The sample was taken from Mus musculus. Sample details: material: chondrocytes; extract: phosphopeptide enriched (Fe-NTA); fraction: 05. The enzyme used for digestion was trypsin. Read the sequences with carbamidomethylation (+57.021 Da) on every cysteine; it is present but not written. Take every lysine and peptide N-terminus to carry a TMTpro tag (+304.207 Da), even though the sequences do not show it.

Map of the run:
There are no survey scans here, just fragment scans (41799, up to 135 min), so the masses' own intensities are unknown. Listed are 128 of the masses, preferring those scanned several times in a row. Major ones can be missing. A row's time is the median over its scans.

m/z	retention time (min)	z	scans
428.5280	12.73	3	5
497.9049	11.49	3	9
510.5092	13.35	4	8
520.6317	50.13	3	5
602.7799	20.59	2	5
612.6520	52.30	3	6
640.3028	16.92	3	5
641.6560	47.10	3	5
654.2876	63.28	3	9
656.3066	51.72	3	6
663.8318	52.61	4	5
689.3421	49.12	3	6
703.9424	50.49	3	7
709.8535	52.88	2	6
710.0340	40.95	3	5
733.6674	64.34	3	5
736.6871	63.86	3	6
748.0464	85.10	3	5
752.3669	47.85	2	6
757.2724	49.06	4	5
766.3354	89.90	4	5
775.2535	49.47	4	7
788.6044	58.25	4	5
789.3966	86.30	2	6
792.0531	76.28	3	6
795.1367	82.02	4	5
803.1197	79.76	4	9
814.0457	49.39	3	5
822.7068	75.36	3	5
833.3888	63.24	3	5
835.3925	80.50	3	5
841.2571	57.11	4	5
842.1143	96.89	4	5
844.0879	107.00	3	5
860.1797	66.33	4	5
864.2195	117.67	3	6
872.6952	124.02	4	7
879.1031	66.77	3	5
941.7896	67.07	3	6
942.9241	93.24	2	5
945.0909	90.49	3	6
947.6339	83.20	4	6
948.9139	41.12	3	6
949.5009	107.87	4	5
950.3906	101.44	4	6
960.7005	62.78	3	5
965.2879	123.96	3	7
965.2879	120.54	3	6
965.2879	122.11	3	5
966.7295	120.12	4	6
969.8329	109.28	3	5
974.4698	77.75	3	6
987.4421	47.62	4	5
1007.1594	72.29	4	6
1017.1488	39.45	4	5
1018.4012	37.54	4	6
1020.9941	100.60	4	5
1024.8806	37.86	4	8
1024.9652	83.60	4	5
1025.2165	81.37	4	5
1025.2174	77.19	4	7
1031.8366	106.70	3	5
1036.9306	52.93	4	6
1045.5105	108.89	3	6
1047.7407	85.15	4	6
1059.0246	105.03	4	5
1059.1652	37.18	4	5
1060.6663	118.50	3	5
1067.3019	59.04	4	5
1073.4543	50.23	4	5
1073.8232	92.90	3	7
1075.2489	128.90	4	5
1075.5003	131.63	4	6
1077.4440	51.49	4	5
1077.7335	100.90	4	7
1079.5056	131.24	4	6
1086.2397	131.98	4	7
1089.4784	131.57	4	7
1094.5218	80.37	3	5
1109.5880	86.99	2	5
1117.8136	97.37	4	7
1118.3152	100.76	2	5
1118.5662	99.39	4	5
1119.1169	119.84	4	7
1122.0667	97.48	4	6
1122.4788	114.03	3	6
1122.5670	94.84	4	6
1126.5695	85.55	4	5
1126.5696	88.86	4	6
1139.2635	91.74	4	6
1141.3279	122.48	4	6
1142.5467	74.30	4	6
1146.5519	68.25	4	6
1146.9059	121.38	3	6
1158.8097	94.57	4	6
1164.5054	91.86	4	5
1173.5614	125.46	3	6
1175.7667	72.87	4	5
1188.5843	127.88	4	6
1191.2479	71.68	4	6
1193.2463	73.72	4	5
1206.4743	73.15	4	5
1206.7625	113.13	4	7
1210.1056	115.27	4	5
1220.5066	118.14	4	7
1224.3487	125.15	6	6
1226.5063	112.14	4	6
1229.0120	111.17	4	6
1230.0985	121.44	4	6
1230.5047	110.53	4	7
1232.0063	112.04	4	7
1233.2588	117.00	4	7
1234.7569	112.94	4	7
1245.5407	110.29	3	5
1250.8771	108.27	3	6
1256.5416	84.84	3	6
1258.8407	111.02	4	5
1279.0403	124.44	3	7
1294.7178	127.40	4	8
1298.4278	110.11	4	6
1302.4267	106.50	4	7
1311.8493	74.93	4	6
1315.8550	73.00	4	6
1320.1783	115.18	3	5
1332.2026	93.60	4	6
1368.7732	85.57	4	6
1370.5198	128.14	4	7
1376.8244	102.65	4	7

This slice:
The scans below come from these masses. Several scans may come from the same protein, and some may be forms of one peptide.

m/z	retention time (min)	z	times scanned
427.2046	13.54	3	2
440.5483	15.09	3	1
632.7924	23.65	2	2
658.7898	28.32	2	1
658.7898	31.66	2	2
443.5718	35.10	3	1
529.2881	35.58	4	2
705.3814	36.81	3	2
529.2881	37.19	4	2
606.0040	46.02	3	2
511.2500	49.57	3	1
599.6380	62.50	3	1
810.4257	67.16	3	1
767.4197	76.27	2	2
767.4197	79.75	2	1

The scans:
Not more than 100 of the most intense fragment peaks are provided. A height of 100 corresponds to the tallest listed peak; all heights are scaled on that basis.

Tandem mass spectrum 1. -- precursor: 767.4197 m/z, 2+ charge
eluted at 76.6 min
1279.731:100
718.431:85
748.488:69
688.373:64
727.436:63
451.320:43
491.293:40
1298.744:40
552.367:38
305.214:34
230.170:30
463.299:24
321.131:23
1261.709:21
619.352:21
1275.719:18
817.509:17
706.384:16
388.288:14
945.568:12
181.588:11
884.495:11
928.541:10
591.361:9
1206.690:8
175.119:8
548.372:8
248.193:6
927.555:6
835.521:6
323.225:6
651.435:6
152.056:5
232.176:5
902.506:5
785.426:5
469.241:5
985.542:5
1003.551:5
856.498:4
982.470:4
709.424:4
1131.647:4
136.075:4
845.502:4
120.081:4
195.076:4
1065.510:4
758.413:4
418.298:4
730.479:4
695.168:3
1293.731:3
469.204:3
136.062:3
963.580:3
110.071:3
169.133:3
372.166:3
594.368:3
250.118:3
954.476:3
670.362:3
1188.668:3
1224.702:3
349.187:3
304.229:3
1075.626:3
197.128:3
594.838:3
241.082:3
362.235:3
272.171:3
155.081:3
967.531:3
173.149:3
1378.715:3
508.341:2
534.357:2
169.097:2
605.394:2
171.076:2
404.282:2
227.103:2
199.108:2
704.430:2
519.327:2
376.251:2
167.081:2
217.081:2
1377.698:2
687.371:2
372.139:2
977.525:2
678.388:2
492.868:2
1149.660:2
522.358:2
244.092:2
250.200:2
Sequences that fit:
* WQS(ph)PVTK	secure
Fragment annotation: 451.320: y1, 552.367: y2, 651.435: y3, 748.488: y4, 491.293: b1, 619.352: b2, 982.470: b5, 534.357: y2-H2O, 730.479: y4-H2O, 817.509: y5-H3PO4, 945.568: y6-H3PO4, 688.373: b3-H3PO4, 785.426: b4-H3PO4, 884.495: b5-H3PO4, 985.542: b6-H3PO4, 1065.510: b6-H2O, 463.299: a1, 591.361: a2, 954.476: a5, 718.431: parent-H3PO4++, 758.413: parent-H2O++, 169.133: int PV-CO, 197.128: int PV, 305.214: whole tag

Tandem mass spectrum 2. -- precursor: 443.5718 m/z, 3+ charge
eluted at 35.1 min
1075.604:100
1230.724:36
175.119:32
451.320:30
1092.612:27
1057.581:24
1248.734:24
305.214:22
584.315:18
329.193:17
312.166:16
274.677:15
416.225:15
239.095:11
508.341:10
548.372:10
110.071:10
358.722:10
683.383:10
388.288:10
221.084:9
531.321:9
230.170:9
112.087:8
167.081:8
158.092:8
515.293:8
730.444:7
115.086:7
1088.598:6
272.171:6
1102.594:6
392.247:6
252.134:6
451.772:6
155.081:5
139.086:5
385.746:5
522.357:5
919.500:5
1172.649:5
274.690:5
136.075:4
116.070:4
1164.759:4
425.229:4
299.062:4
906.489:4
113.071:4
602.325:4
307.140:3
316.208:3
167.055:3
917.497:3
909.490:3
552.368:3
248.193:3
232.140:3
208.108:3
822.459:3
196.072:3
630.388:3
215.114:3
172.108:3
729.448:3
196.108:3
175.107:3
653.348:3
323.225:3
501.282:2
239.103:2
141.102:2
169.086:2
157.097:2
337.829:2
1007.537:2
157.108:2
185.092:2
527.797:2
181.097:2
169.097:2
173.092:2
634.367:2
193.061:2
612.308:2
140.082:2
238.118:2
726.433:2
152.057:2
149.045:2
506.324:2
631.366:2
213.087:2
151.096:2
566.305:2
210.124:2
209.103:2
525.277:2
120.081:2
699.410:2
Sequences that fit:
* SRVS(ph)VSPGR	secure
Fragment annotation: 175.119: y1, 232.140: y2, 329.193: y3, 416.225: y4, 515.293: y5, 392.247: b1, 274.677: b2++, 157.108: y1-H2O, 158.092: y1-NH3, 215.114: y2-NH3, 312.166: y3-NH3, 584.315: y6-H3PO4, 683.383: y7-H3PO4, 531.321: b2-NH3, 630.388: b3-NH3, 358.722: b4-H3PO4++, 451.772: b6-H3PO4++, 112.087: R-NH3 immonium, 305.214: whole tag

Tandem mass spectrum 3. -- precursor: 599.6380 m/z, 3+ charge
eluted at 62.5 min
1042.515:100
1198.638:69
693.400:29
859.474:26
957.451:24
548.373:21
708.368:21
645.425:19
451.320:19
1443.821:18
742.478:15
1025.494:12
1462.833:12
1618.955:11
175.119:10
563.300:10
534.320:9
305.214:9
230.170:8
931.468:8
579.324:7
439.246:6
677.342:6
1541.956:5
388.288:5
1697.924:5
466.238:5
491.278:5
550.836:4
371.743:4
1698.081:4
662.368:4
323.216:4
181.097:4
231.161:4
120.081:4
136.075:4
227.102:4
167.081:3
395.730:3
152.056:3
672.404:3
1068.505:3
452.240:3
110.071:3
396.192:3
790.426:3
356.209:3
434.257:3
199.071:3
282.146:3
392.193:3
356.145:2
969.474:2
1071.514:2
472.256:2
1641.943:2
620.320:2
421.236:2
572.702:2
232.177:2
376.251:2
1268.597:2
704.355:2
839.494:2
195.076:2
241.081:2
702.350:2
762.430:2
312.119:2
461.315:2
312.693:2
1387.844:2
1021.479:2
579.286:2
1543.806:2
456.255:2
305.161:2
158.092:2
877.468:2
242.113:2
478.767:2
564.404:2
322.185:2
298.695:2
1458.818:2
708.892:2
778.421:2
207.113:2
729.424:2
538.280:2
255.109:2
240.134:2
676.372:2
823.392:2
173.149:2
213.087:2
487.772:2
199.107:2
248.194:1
Sequences that fit:
* RYS(ph)PS(ph)PPPK	secure
Fragment annotation: 451.320: y1, 548.373: y2, 645.425: y3, 323.216: y3++, 742.478: y4, 371.743: y4++, 461.315: b1, 231.161: b1++, 312.693: b2++, 396.192: b3++, 538.280: y7-H3PO4++, 693.400: b3-H3PO4, 395.730: b4-H3PO4++, 957.451: b5-H3PO4, 136.075: Y immonium, 305.214: whole tag
Likely also present: ADEGISFR/2 at m/z 599.82, with 175.119: y1, 322.185: y2, 491.278: b2, 579.324: y5, 620.320: b3, 677.342: b4, 708.368: y6, 790.426: b5, 823.392: y7

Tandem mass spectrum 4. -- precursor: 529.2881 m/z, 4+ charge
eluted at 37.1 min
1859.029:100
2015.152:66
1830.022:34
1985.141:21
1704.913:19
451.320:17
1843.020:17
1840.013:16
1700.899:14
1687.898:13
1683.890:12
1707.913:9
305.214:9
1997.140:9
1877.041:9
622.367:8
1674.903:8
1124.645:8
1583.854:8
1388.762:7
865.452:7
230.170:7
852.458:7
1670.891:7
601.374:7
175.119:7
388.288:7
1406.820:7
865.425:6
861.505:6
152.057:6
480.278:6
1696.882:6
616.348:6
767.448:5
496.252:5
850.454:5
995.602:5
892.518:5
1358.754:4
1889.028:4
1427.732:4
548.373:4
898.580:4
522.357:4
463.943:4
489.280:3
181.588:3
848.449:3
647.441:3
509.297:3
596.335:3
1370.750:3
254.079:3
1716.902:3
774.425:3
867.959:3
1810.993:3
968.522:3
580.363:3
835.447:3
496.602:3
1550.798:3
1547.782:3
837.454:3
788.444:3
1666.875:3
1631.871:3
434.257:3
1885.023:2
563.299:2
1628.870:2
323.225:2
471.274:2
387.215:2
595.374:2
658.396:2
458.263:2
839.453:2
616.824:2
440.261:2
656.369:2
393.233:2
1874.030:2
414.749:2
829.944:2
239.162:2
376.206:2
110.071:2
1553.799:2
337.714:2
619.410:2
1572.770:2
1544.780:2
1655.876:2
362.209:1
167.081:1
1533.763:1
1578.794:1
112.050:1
Sequences that fit:
* EEKESS(ph)REK	uncertain
* EEKES(ph)SREK	outside chance
Too few site-determining ions to place the modification firmly.
Fragment annotation under the best match: 451.320: y1, 580.363: y2, 434.257: b1, 563.299: b2, 995.602: b3, 1124.645: b4, 892.518: y5-H3PO4, 305.214: whole tag

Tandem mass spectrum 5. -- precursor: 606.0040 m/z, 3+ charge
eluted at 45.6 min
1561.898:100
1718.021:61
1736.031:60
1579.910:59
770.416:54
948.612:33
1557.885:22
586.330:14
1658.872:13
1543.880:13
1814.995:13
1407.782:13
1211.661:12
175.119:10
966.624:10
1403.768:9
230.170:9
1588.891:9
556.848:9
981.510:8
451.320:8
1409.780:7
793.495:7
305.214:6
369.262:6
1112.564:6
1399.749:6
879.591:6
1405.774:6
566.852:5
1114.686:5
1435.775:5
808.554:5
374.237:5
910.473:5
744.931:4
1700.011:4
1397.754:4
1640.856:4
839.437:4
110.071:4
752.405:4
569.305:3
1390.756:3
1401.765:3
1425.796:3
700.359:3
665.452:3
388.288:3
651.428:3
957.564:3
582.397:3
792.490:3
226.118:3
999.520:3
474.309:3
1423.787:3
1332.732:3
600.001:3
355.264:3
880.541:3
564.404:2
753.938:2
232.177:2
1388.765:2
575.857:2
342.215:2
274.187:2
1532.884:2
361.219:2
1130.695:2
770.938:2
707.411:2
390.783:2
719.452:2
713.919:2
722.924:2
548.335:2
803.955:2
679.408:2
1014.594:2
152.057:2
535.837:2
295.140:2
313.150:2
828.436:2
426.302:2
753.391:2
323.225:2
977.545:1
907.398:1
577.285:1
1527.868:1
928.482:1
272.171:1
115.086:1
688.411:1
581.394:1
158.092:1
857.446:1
Sequences that fit:
* KAAS(ph)PSPQSVR	secure
Fragment annotation: 175.119: y1, 274.187: y2, 361.219: y3, 586.330: y5, 770.416: y7, 369.262: b1++, 808.554: b2, 879.591: b3, 158.092: y1-NH3, 569.305: y5-NH3, 752.405: y7-H2O, 753.391: y7-NH3, 839.437: y8-H3PO4, 910.473: y9-H3PO4, 981.510: y10-H3PO4, 948.612: b4-H3PO4, 566.852: b6-H3PO4++, 679.408: b8-H3PO4++, 722.924: b9-H3PO4++, 600.001: parent-H2O+++, 295.140: int SPQ-H2O, 313.150: int SPQ, 305.214: whole tag

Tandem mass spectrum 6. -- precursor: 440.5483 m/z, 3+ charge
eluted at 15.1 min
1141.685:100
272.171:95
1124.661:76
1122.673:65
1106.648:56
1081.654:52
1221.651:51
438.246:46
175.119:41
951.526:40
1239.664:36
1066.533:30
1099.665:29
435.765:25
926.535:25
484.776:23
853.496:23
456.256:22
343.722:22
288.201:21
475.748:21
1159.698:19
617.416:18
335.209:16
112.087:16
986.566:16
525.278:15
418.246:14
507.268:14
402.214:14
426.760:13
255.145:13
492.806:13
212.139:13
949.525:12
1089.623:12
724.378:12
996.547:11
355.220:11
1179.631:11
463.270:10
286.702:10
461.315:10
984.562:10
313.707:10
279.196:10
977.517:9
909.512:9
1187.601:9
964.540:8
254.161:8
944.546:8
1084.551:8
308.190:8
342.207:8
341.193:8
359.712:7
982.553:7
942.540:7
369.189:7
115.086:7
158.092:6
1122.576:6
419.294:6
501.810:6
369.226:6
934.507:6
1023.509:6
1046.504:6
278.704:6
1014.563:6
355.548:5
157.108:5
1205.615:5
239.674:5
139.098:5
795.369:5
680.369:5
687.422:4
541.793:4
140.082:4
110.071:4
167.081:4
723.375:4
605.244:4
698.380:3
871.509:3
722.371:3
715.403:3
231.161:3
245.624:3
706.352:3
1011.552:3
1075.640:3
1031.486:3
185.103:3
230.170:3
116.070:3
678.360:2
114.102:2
Sequences that fit:
* RRS(ph)PS(ph)PR	secure
Fragment annotation: 175.119: y1, 272.171: y2, 461.315: b1, 231.161: b1++, 617.416: b2, 157.108: y1-H2O, 158.092: y1-NH3, 254.161: y2-H2O, 255.145: y2-NH3, 341.193: y3-H3PO4, 438.246: y4-H3PO4, 605.244: y5-H3PO4, 343.722: b3-H3PO4++, 475.748: b5-H3PO4++, 112.087: R-NH3 immonium

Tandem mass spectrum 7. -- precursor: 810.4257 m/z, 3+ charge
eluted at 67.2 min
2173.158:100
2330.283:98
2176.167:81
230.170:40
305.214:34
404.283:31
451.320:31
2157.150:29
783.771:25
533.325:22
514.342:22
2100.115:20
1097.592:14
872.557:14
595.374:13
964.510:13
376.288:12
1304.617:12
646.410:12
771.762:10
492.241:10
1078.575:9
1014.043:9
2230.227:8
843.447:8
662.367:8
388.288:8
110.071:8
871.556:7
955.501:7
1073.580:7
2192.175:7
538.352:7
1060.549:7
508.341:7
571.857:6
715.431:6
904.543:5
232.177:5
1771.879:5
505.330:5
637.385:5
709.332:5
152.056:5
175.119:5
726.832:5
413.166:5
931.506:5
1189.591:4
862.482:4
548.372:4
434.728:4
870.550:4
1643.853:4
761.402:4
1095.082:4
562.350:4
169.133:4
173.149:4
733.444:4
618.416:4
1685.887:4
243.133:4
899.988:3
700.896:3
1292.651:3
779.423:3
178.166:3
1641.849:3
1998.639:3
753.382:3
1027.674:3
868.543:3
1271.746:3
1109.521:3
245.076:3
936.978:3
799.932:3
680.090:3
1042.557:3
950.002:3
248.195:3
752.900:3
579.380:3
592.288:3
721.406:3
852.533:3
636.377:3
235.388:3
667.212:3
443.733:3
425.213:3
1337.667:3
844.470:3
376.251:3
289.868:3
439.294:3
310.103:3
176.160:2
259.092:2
Sequences that fit:
* VELSES(ph)EEDKGSK	secure
Fragment annotation: 451.320: y1, 538.352: y2, 595.374: y3, 1027.674: y4, 514.342: y4++, 571.857: y5++, 1271.746: y6, 636.377: y6++, 700.896: y7++, 404.283: b1, 533.325: b2, 646.410: b3, 733.444: b4, 862.482: b5, 799.932: y9-H3PO4++, 1685.887: y10-H3PO4, 843.447: y10-H3PO4++, 899.988: y11-H3PO4++, 964.510: y12-H3PO4++, 715.431: b4-H2O, 844.470: b5-H2O, 931.506: b6-H3PO4, 1060.549: b7-H3PO4, 1189.591: b8-H3PO4, 1304.617: b9-H3PO4, 376.288: a1, 505.330: a2, 618.416: a3, 305.214: whole tag

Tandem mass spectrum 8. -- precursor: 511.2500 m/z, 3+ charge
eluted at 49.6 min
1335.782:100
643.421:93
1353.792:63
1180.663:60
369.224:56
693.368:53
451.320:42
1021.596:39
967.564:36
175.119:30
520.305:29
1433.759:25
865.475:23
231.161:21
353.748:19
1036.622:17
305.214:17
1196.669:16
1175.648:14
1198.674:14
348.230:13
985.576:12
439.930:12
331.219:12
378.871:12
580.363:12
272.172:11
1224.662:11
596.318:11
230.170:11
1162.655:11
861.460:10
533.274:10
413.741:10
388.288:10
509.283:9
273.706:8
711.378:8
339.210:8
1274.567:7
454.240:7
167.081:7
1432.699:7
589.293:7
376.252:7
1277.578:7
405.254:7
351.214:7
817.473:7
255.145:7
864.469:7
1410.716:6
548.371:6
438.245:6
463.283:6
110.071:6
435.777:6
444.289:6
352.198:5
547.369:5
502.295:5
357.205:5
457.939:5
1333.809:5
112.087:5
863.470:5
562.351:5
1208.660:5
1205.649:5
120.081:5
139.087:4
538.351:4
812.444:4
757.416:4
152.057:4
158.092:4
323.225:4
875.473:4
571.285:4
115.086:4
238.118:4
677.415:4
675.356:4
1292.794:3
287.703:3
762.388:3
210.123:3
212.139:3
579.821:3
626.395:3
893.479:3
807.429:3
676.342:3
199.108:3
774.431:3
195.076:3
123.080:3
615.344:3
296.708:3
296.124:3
Sequences that fit:
* RLS(ph)PS(ph)ASPPR	uncertain
* RLS(ph)PSAS(ph)PPR	uncertain
Too few site-determining ions to place the modification firmly.
Fragment annotation under the best match: 175.119: y1, 272.172: y2, 369.224: y3, 231.161: b1++, 287.703: b2++, 158.092: y1-NH3, 255.145: y2-NH3, 351.214: y3-H2O, 352.198: y3-NH3, 438.245: y4-H2O, 509.283: y5-H2O, 596.318: y6-H3PO4, 693.368: y7-H3PO4, 643.421: b3-H3PO4, 454.240: b5-H3PO4++, 533.274: b7-H3PO4++, 112.087: R-NH3 immonium, 305.214: whole tag

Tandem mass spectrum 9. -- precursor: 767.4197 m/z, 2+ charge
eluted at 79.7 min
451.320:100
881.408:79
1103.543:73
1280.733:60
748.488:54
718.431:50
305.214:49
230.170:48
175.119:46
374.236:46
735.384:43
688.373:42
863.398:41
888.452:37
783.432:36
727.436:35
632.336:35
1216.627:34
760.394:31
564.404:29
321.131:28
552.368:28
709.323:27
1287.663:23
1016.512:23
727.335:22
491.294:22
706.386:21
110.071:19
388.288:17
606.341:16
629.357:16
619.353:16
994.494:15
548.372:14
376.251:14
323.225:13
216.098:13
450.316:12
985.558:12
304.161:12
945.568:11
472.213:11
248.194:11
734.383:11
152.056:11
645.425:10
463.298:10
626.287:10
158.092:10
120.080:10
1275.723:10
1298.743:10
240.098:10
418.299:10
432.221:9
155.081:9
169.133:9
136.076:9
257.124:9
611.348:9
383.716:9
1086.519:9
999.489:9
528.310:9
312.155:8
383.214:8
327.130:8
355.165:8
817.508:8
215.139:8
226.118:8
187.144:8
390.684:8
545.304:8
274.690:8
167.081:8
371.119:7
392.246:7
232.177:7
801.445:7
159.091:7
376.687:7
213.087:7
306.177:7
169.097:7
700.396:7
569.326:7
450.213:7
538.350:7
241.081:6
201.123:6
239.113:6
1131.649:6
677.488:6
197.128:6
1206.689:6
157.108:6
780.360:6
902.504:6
The same precursor as scan 1, but 3 min later. The peaks in common include that scan's b1, b2, y1, y2 and y4.
Sequences that fit:
* WQS(ph)PVTK	probable
Fragment annotation: 451.320: y1, 552.368: y2, 748.488: y4, 491.294: b1, 619.353: b2, 817.508: y5-H3PO4, 945.568: y6-H3PO4, 688.373: b3-H3PO4, 463.298: a1, 718.431: parent-H3PO4++, 159.091: W immonium, 305.214: whole tag

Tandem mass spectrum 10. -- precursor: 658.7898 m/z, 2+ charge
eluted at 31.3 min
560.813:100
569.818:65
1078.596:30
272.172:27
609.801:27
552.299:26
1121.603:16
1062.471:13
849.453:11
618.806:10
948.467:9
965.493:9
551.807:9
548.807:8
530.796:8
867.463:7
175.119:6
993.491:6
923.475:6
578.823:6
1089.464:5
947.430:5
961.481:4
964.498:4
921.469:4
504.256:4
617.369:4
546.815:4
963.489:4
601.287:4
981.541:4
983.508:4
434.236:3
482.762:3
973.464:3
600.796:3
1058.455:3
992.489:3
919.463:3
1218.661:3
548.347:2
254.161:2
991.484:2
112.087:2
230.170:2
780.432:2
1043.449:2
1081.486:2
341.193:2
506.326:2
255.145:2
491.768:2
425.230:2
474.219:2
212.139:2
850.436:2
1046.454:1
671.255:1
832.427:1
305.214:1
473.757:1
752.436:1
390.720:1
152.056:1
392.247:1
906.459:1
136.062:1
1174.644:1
Sequences that fit:
* SRS(ph)YS(ph)PR	secure
Fragment annotation: 175.119: y1, 272.172: y2, 392.247: b1, 548.347: b2, 254.161: y2-H2O, 255.145: y2-NH3, 341.193: y3-H3PO4, 504.256: y4-H3PO4, 671.255: y5-H3PO4, 617.369: b3-H3PO4, 780.432: b4-H3PO4, 390.720: b4-H3PO4++, 947.430: b5-H3PO4, 474.219: b5-H3PO4++, 609.801: parent-H3PO4++, 112.087: R-NH3 immonium, 305.214: whole tag

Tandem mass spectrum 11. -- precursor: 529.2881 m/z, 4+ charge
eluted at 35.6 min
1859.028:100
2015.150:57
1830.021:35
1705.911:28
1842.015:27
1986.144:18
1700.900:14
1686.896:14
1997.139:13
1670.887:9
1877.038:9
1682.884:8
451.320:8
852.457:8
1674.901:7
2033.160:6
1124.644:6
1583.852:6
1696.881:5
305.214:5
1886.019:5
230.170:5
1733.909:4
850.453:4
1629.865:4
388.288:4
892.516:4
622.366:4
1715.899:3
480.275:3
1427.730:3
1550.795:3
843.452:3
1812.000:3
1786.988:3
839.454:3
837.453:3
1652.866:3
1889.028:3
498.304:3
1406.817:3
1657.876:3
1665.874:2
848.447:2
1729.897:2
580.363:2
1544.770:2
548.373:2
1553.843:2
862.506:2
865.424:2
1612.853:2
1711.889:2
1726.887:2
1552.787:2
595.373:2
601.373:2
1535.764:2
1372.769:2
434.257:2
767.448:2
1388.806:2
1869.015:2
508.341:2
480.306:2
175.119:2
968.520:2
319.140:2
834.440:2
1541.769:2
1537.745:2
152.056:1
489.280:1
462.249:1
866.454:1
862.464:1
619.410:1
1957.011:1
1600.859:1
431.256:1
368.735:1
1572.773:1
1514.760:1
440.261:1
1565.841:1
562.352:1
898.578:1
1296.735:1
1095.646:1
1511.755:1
Sequences that fit:
* EEKESS(ph)REK	uncertain
* EEKES(ph)SREK	outside chance
Too few site-determining ions to place the modification firmly.
Fragment annotation under the best match: 451.320: y1, 580.363: y2, 368.735: y3++, 434.257: b1, 498.304: b3++, 1124.644: b4, 562.352: y2-H2O, 892.516: y5-H3PO4, 1565.841: b8-H3PO4, 305.214: whole tag

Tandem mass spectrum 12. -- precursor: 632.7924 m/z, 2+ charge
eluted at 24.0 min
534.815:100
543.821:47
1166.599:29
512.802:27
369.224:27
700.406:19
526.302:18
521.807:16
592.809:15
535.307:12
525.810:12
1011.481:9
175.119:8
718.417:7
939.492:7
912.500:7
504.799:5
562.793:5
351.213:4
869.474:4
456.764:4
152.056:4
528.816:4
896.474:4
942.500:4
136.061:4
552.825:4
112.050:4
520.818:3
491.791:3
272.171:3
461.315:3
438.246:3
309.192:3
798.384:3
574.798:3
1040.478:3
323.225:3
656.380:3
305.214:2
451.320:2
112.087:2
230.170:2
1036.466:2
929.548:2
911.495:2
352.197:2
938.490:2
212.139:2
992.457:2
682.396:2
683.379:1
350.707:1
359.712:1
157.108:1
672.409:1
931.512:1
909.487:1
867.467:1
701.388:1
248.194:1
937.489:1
Sequences that fit:
* RTS(ph)S(ph)PPR	uncertain
* RT(ph)SS(ph)PPR	outside chance
Too few site-determining ions to place the modification firmly.
Fragment annotation under the best match: 175.119: y1, 272.171: y2, 369.224: y3, 461.315: b1, 157.108: y1-H2O, 351.213: y3-H2O, 352.197: y3-NH3, 438.246: y4-H3PO4, 798.384: b4-H3PO4, 112.087: R-NH3 immonium, 305.214: whole tag

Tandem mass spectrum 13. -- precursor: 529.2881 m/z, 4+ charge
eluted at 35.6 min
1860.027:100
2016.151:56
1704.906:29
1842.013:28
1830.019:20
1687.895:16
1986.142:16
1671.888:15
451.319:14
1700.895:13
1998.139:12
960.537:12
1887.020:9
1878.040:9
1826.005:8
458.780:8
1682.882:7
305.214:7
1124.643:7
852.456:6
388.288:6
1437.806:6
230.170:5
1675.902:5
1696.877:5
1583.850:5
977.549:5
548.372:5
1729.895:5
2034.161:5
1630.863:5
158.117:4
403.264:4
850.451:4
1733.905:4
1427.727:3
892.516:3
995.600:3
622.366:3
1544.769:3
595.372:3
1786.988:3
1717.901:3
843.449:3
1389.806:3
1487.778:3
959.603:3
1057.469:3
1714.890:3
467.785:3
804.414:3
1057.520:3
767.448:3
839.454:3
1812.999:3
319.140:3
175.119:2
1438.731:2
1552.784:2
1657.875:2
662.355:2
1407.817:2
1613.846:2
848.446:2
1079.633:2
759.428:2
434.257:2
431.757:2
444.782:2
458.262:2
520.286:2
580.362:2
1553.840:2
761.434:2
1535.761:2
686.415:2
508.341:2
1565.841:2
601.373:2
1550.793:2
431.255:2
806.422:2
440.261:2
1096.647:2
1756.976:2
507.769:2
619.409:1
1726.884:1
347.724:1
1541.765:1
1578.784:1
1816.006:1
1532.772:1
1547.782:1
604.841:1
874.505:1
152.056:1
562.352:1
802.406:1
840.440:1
Sequences that fit:
* EEKESS(ph)REK	uncertain
* EEKES(ph)SREK	uncertain
Too few site-determining ions to place the modification firmly.
Fragment annotation under the best match: 451.319: y1, 580.362: y2, 434.257: b1, 995.600: b3, 1124.643: b4, 562.352: y2-H2O, 892.516: y5-H3PO4, 1565.841: b8-H3PO4, 1096.647: a4, 305.214: whole tag

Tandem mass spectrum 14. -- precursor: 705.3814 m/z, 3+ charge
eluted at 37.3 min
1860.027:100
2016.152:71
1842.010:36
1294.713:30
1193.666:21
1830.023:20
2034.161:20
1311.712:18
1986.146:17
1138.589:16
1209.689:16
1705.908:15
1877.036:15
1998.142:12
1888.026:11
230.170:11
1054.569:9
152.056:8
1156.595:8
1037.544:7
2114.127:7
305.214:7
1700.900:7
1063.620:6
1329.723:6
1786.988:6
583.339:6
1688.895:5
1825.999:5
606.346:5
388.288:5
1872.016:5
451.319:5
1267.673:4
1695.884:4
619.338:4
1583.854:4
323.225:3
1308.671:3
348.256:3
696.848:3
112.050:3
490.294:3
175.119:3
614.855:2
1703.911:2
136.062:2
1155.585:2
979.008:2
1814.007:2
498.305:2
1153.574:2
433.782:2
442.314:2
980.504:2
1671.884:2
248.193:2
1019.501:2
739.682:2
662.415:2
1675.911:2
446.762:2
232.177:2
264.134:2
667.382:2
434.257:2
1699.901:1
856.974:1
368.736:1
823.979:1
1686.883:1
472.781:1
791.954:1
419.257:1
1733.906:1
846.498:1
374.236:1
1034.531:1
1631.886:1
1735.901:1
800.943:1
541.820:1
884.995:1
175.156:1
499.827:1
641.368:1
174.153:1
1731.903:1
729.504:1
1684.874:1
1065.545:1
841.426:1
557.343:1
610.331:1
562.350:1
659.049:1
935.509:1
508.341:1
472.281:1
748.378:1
Sequences that fit:
* EEKESS(ph)REK	favoured
* EEKES(ph)SREK	outside chance
Too few site-determining ions to place the modification firmly.
Fragment annotation under the best match: 451.319: y1, 368.736: y3++, 434.257: b1, 498.305: b3++, 606.346: b5++, 562.350: y2-H2O, 446.762: y5-H3PO4++, 791.954: y8-H3PO4++, 1193.666: b5-H2O, 2114.127: parent, 305.214: whole tag

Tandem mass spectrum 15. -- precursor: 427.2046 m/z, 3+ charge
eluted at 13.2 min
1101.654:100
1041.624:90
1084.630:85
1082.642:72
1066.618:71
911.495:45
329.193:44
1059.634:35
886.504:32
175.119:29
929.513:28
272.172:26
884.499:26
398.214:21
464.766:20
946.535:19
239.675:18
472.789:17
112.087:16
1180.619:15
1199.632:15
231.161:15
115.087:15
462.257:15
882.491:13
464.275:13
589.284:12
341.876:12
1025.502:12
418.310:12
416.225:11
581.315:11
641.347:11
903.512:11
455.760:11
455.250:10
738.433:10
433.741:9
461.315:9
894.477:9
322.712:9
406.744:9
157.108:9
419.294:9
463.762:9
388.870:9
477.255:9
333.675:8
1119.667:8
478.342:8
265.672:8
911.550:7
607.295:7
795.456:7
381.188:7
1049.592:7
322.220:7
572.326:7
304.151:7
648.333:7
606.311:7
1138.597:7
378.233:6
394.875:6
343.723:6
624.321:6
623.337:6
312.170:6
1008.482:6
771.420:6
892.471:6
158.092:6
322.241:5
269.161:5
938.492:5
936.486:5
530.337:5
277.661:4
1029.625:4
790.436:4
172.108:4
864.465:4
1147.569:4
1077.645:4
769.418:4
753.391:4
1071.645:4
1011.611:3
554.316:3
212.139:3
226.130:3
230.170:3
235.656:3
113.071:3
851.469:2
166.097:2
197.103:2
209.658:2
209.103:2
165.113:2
Sequences that fit:
* RS(ph)RS(ph)PGR	probable
Fragment annotation: 175.119: y1, 329.193: y3, 461.315: b1, 231.161: b1++, 157.108: y1-H2O, 158.092: y1-NH3, 312.170: y3-NH3, 398.214: y4-H3PO4, 554.316: y5-H3PO4, 277.661: y5-H3PO4++, 530.337: b2-H3PO4, 265.672: b2-H3PO4++, 343.723: b3-H3PO4++, 112.087: R-NH3 immonium

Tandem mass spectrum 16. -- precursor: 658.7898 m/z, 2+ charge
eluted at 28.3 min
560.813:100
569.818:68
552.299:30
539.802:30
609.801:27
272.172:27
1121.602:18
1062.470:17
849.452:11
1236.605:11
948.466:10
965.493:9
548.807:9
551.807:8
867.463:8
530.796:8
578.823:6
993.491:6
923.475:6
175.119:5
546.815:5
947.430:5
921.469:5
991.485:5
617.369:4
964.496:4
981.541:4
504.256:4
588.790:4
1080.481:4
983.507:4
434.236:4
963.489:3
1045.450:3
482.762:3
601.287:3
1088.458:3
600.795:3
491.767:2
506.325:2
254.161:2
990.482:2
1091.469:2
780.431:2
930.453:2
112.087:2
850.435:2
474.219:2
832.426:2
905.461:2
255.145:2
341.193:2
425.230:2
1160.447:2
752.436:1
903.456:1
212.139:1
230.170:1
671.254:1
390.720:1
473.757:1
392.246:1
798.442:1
The same precursor as scan 10, but 3 min earlier. Shared peaks include scan 10's b1, y1 and y2.
Sequences that fit:
* SRS(ph)YS(ph)PR	probable
Fragment annotation: 175.119: y1, 272.172: y2, 392.246: b1, 254.161: y2-H2O, 255.145: y2-NH3, 341.193: y3-H3PO4, 504.256: y4-H3PO4, 671.254: y5-H3PO4, 617.369: b3-H3PO4, 780.431: b4-H3PO4, 390.720: b4-H3PO4++, 947.430: b5-H3PO4, 474.219: b5-H3PO4++, 609.801: parent-H3PO4++, 112.087: R-NH3 immonium

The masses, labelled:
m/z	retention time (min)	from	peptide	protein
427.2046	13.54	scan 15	RS(ph)RS(ph)PGR	Srrm1 (or a close relative)
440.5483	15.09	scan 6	RRS(ph)PS(ph)PR	Srrm1 (or a close relative)
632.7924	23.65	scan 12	RTS(ph)S(ph)PPR (site uncertain)	Srrm1
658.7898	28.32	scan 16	SRS(ph)YS(ph)PR	Srrm1 (or a close relative)
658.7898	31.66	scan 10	SRS(ph)YS(ph)PR	Srrm1 (or a close relative)
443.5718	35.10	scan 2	SRVS(ph)VSPGR	Srrm1
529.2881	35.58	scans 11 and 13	EEKESS(ph)REK (site uncertain)	Srrm1
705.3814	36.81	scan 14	EEKESS(ph)REK (site uncertain)	Srrm1
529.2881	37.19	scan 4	EEKESS(ph)REK (site uncertain)	Srrm1
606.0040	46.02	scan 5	KAAS(ph)PSPQSVR	a variant or close relative of Srrm1
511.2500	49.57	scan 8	RLS(ph)PS(ph)ASPPR (site uncertain)	Srrm1
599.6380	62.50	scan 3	RYS(ph)PS(ph)PPPK	Srrm1
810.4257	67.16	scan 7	VELSES(ph)EEDKGSK	Srrm1
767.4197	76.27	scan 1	WQS(ph)PVTK	Srrm1
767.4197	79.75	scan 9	WQS(ph)PVTK	Srrm1

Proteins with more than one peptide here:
- Scans 1, 2, 3, 4, 5, 6, 7, 8, 9, 10, 11, 12, 13, 14, 15 and 16: 11 peptides of Serine/arginine repetitive matrix protein 1 (Srrm1, Q52KI8) or of its close relatives.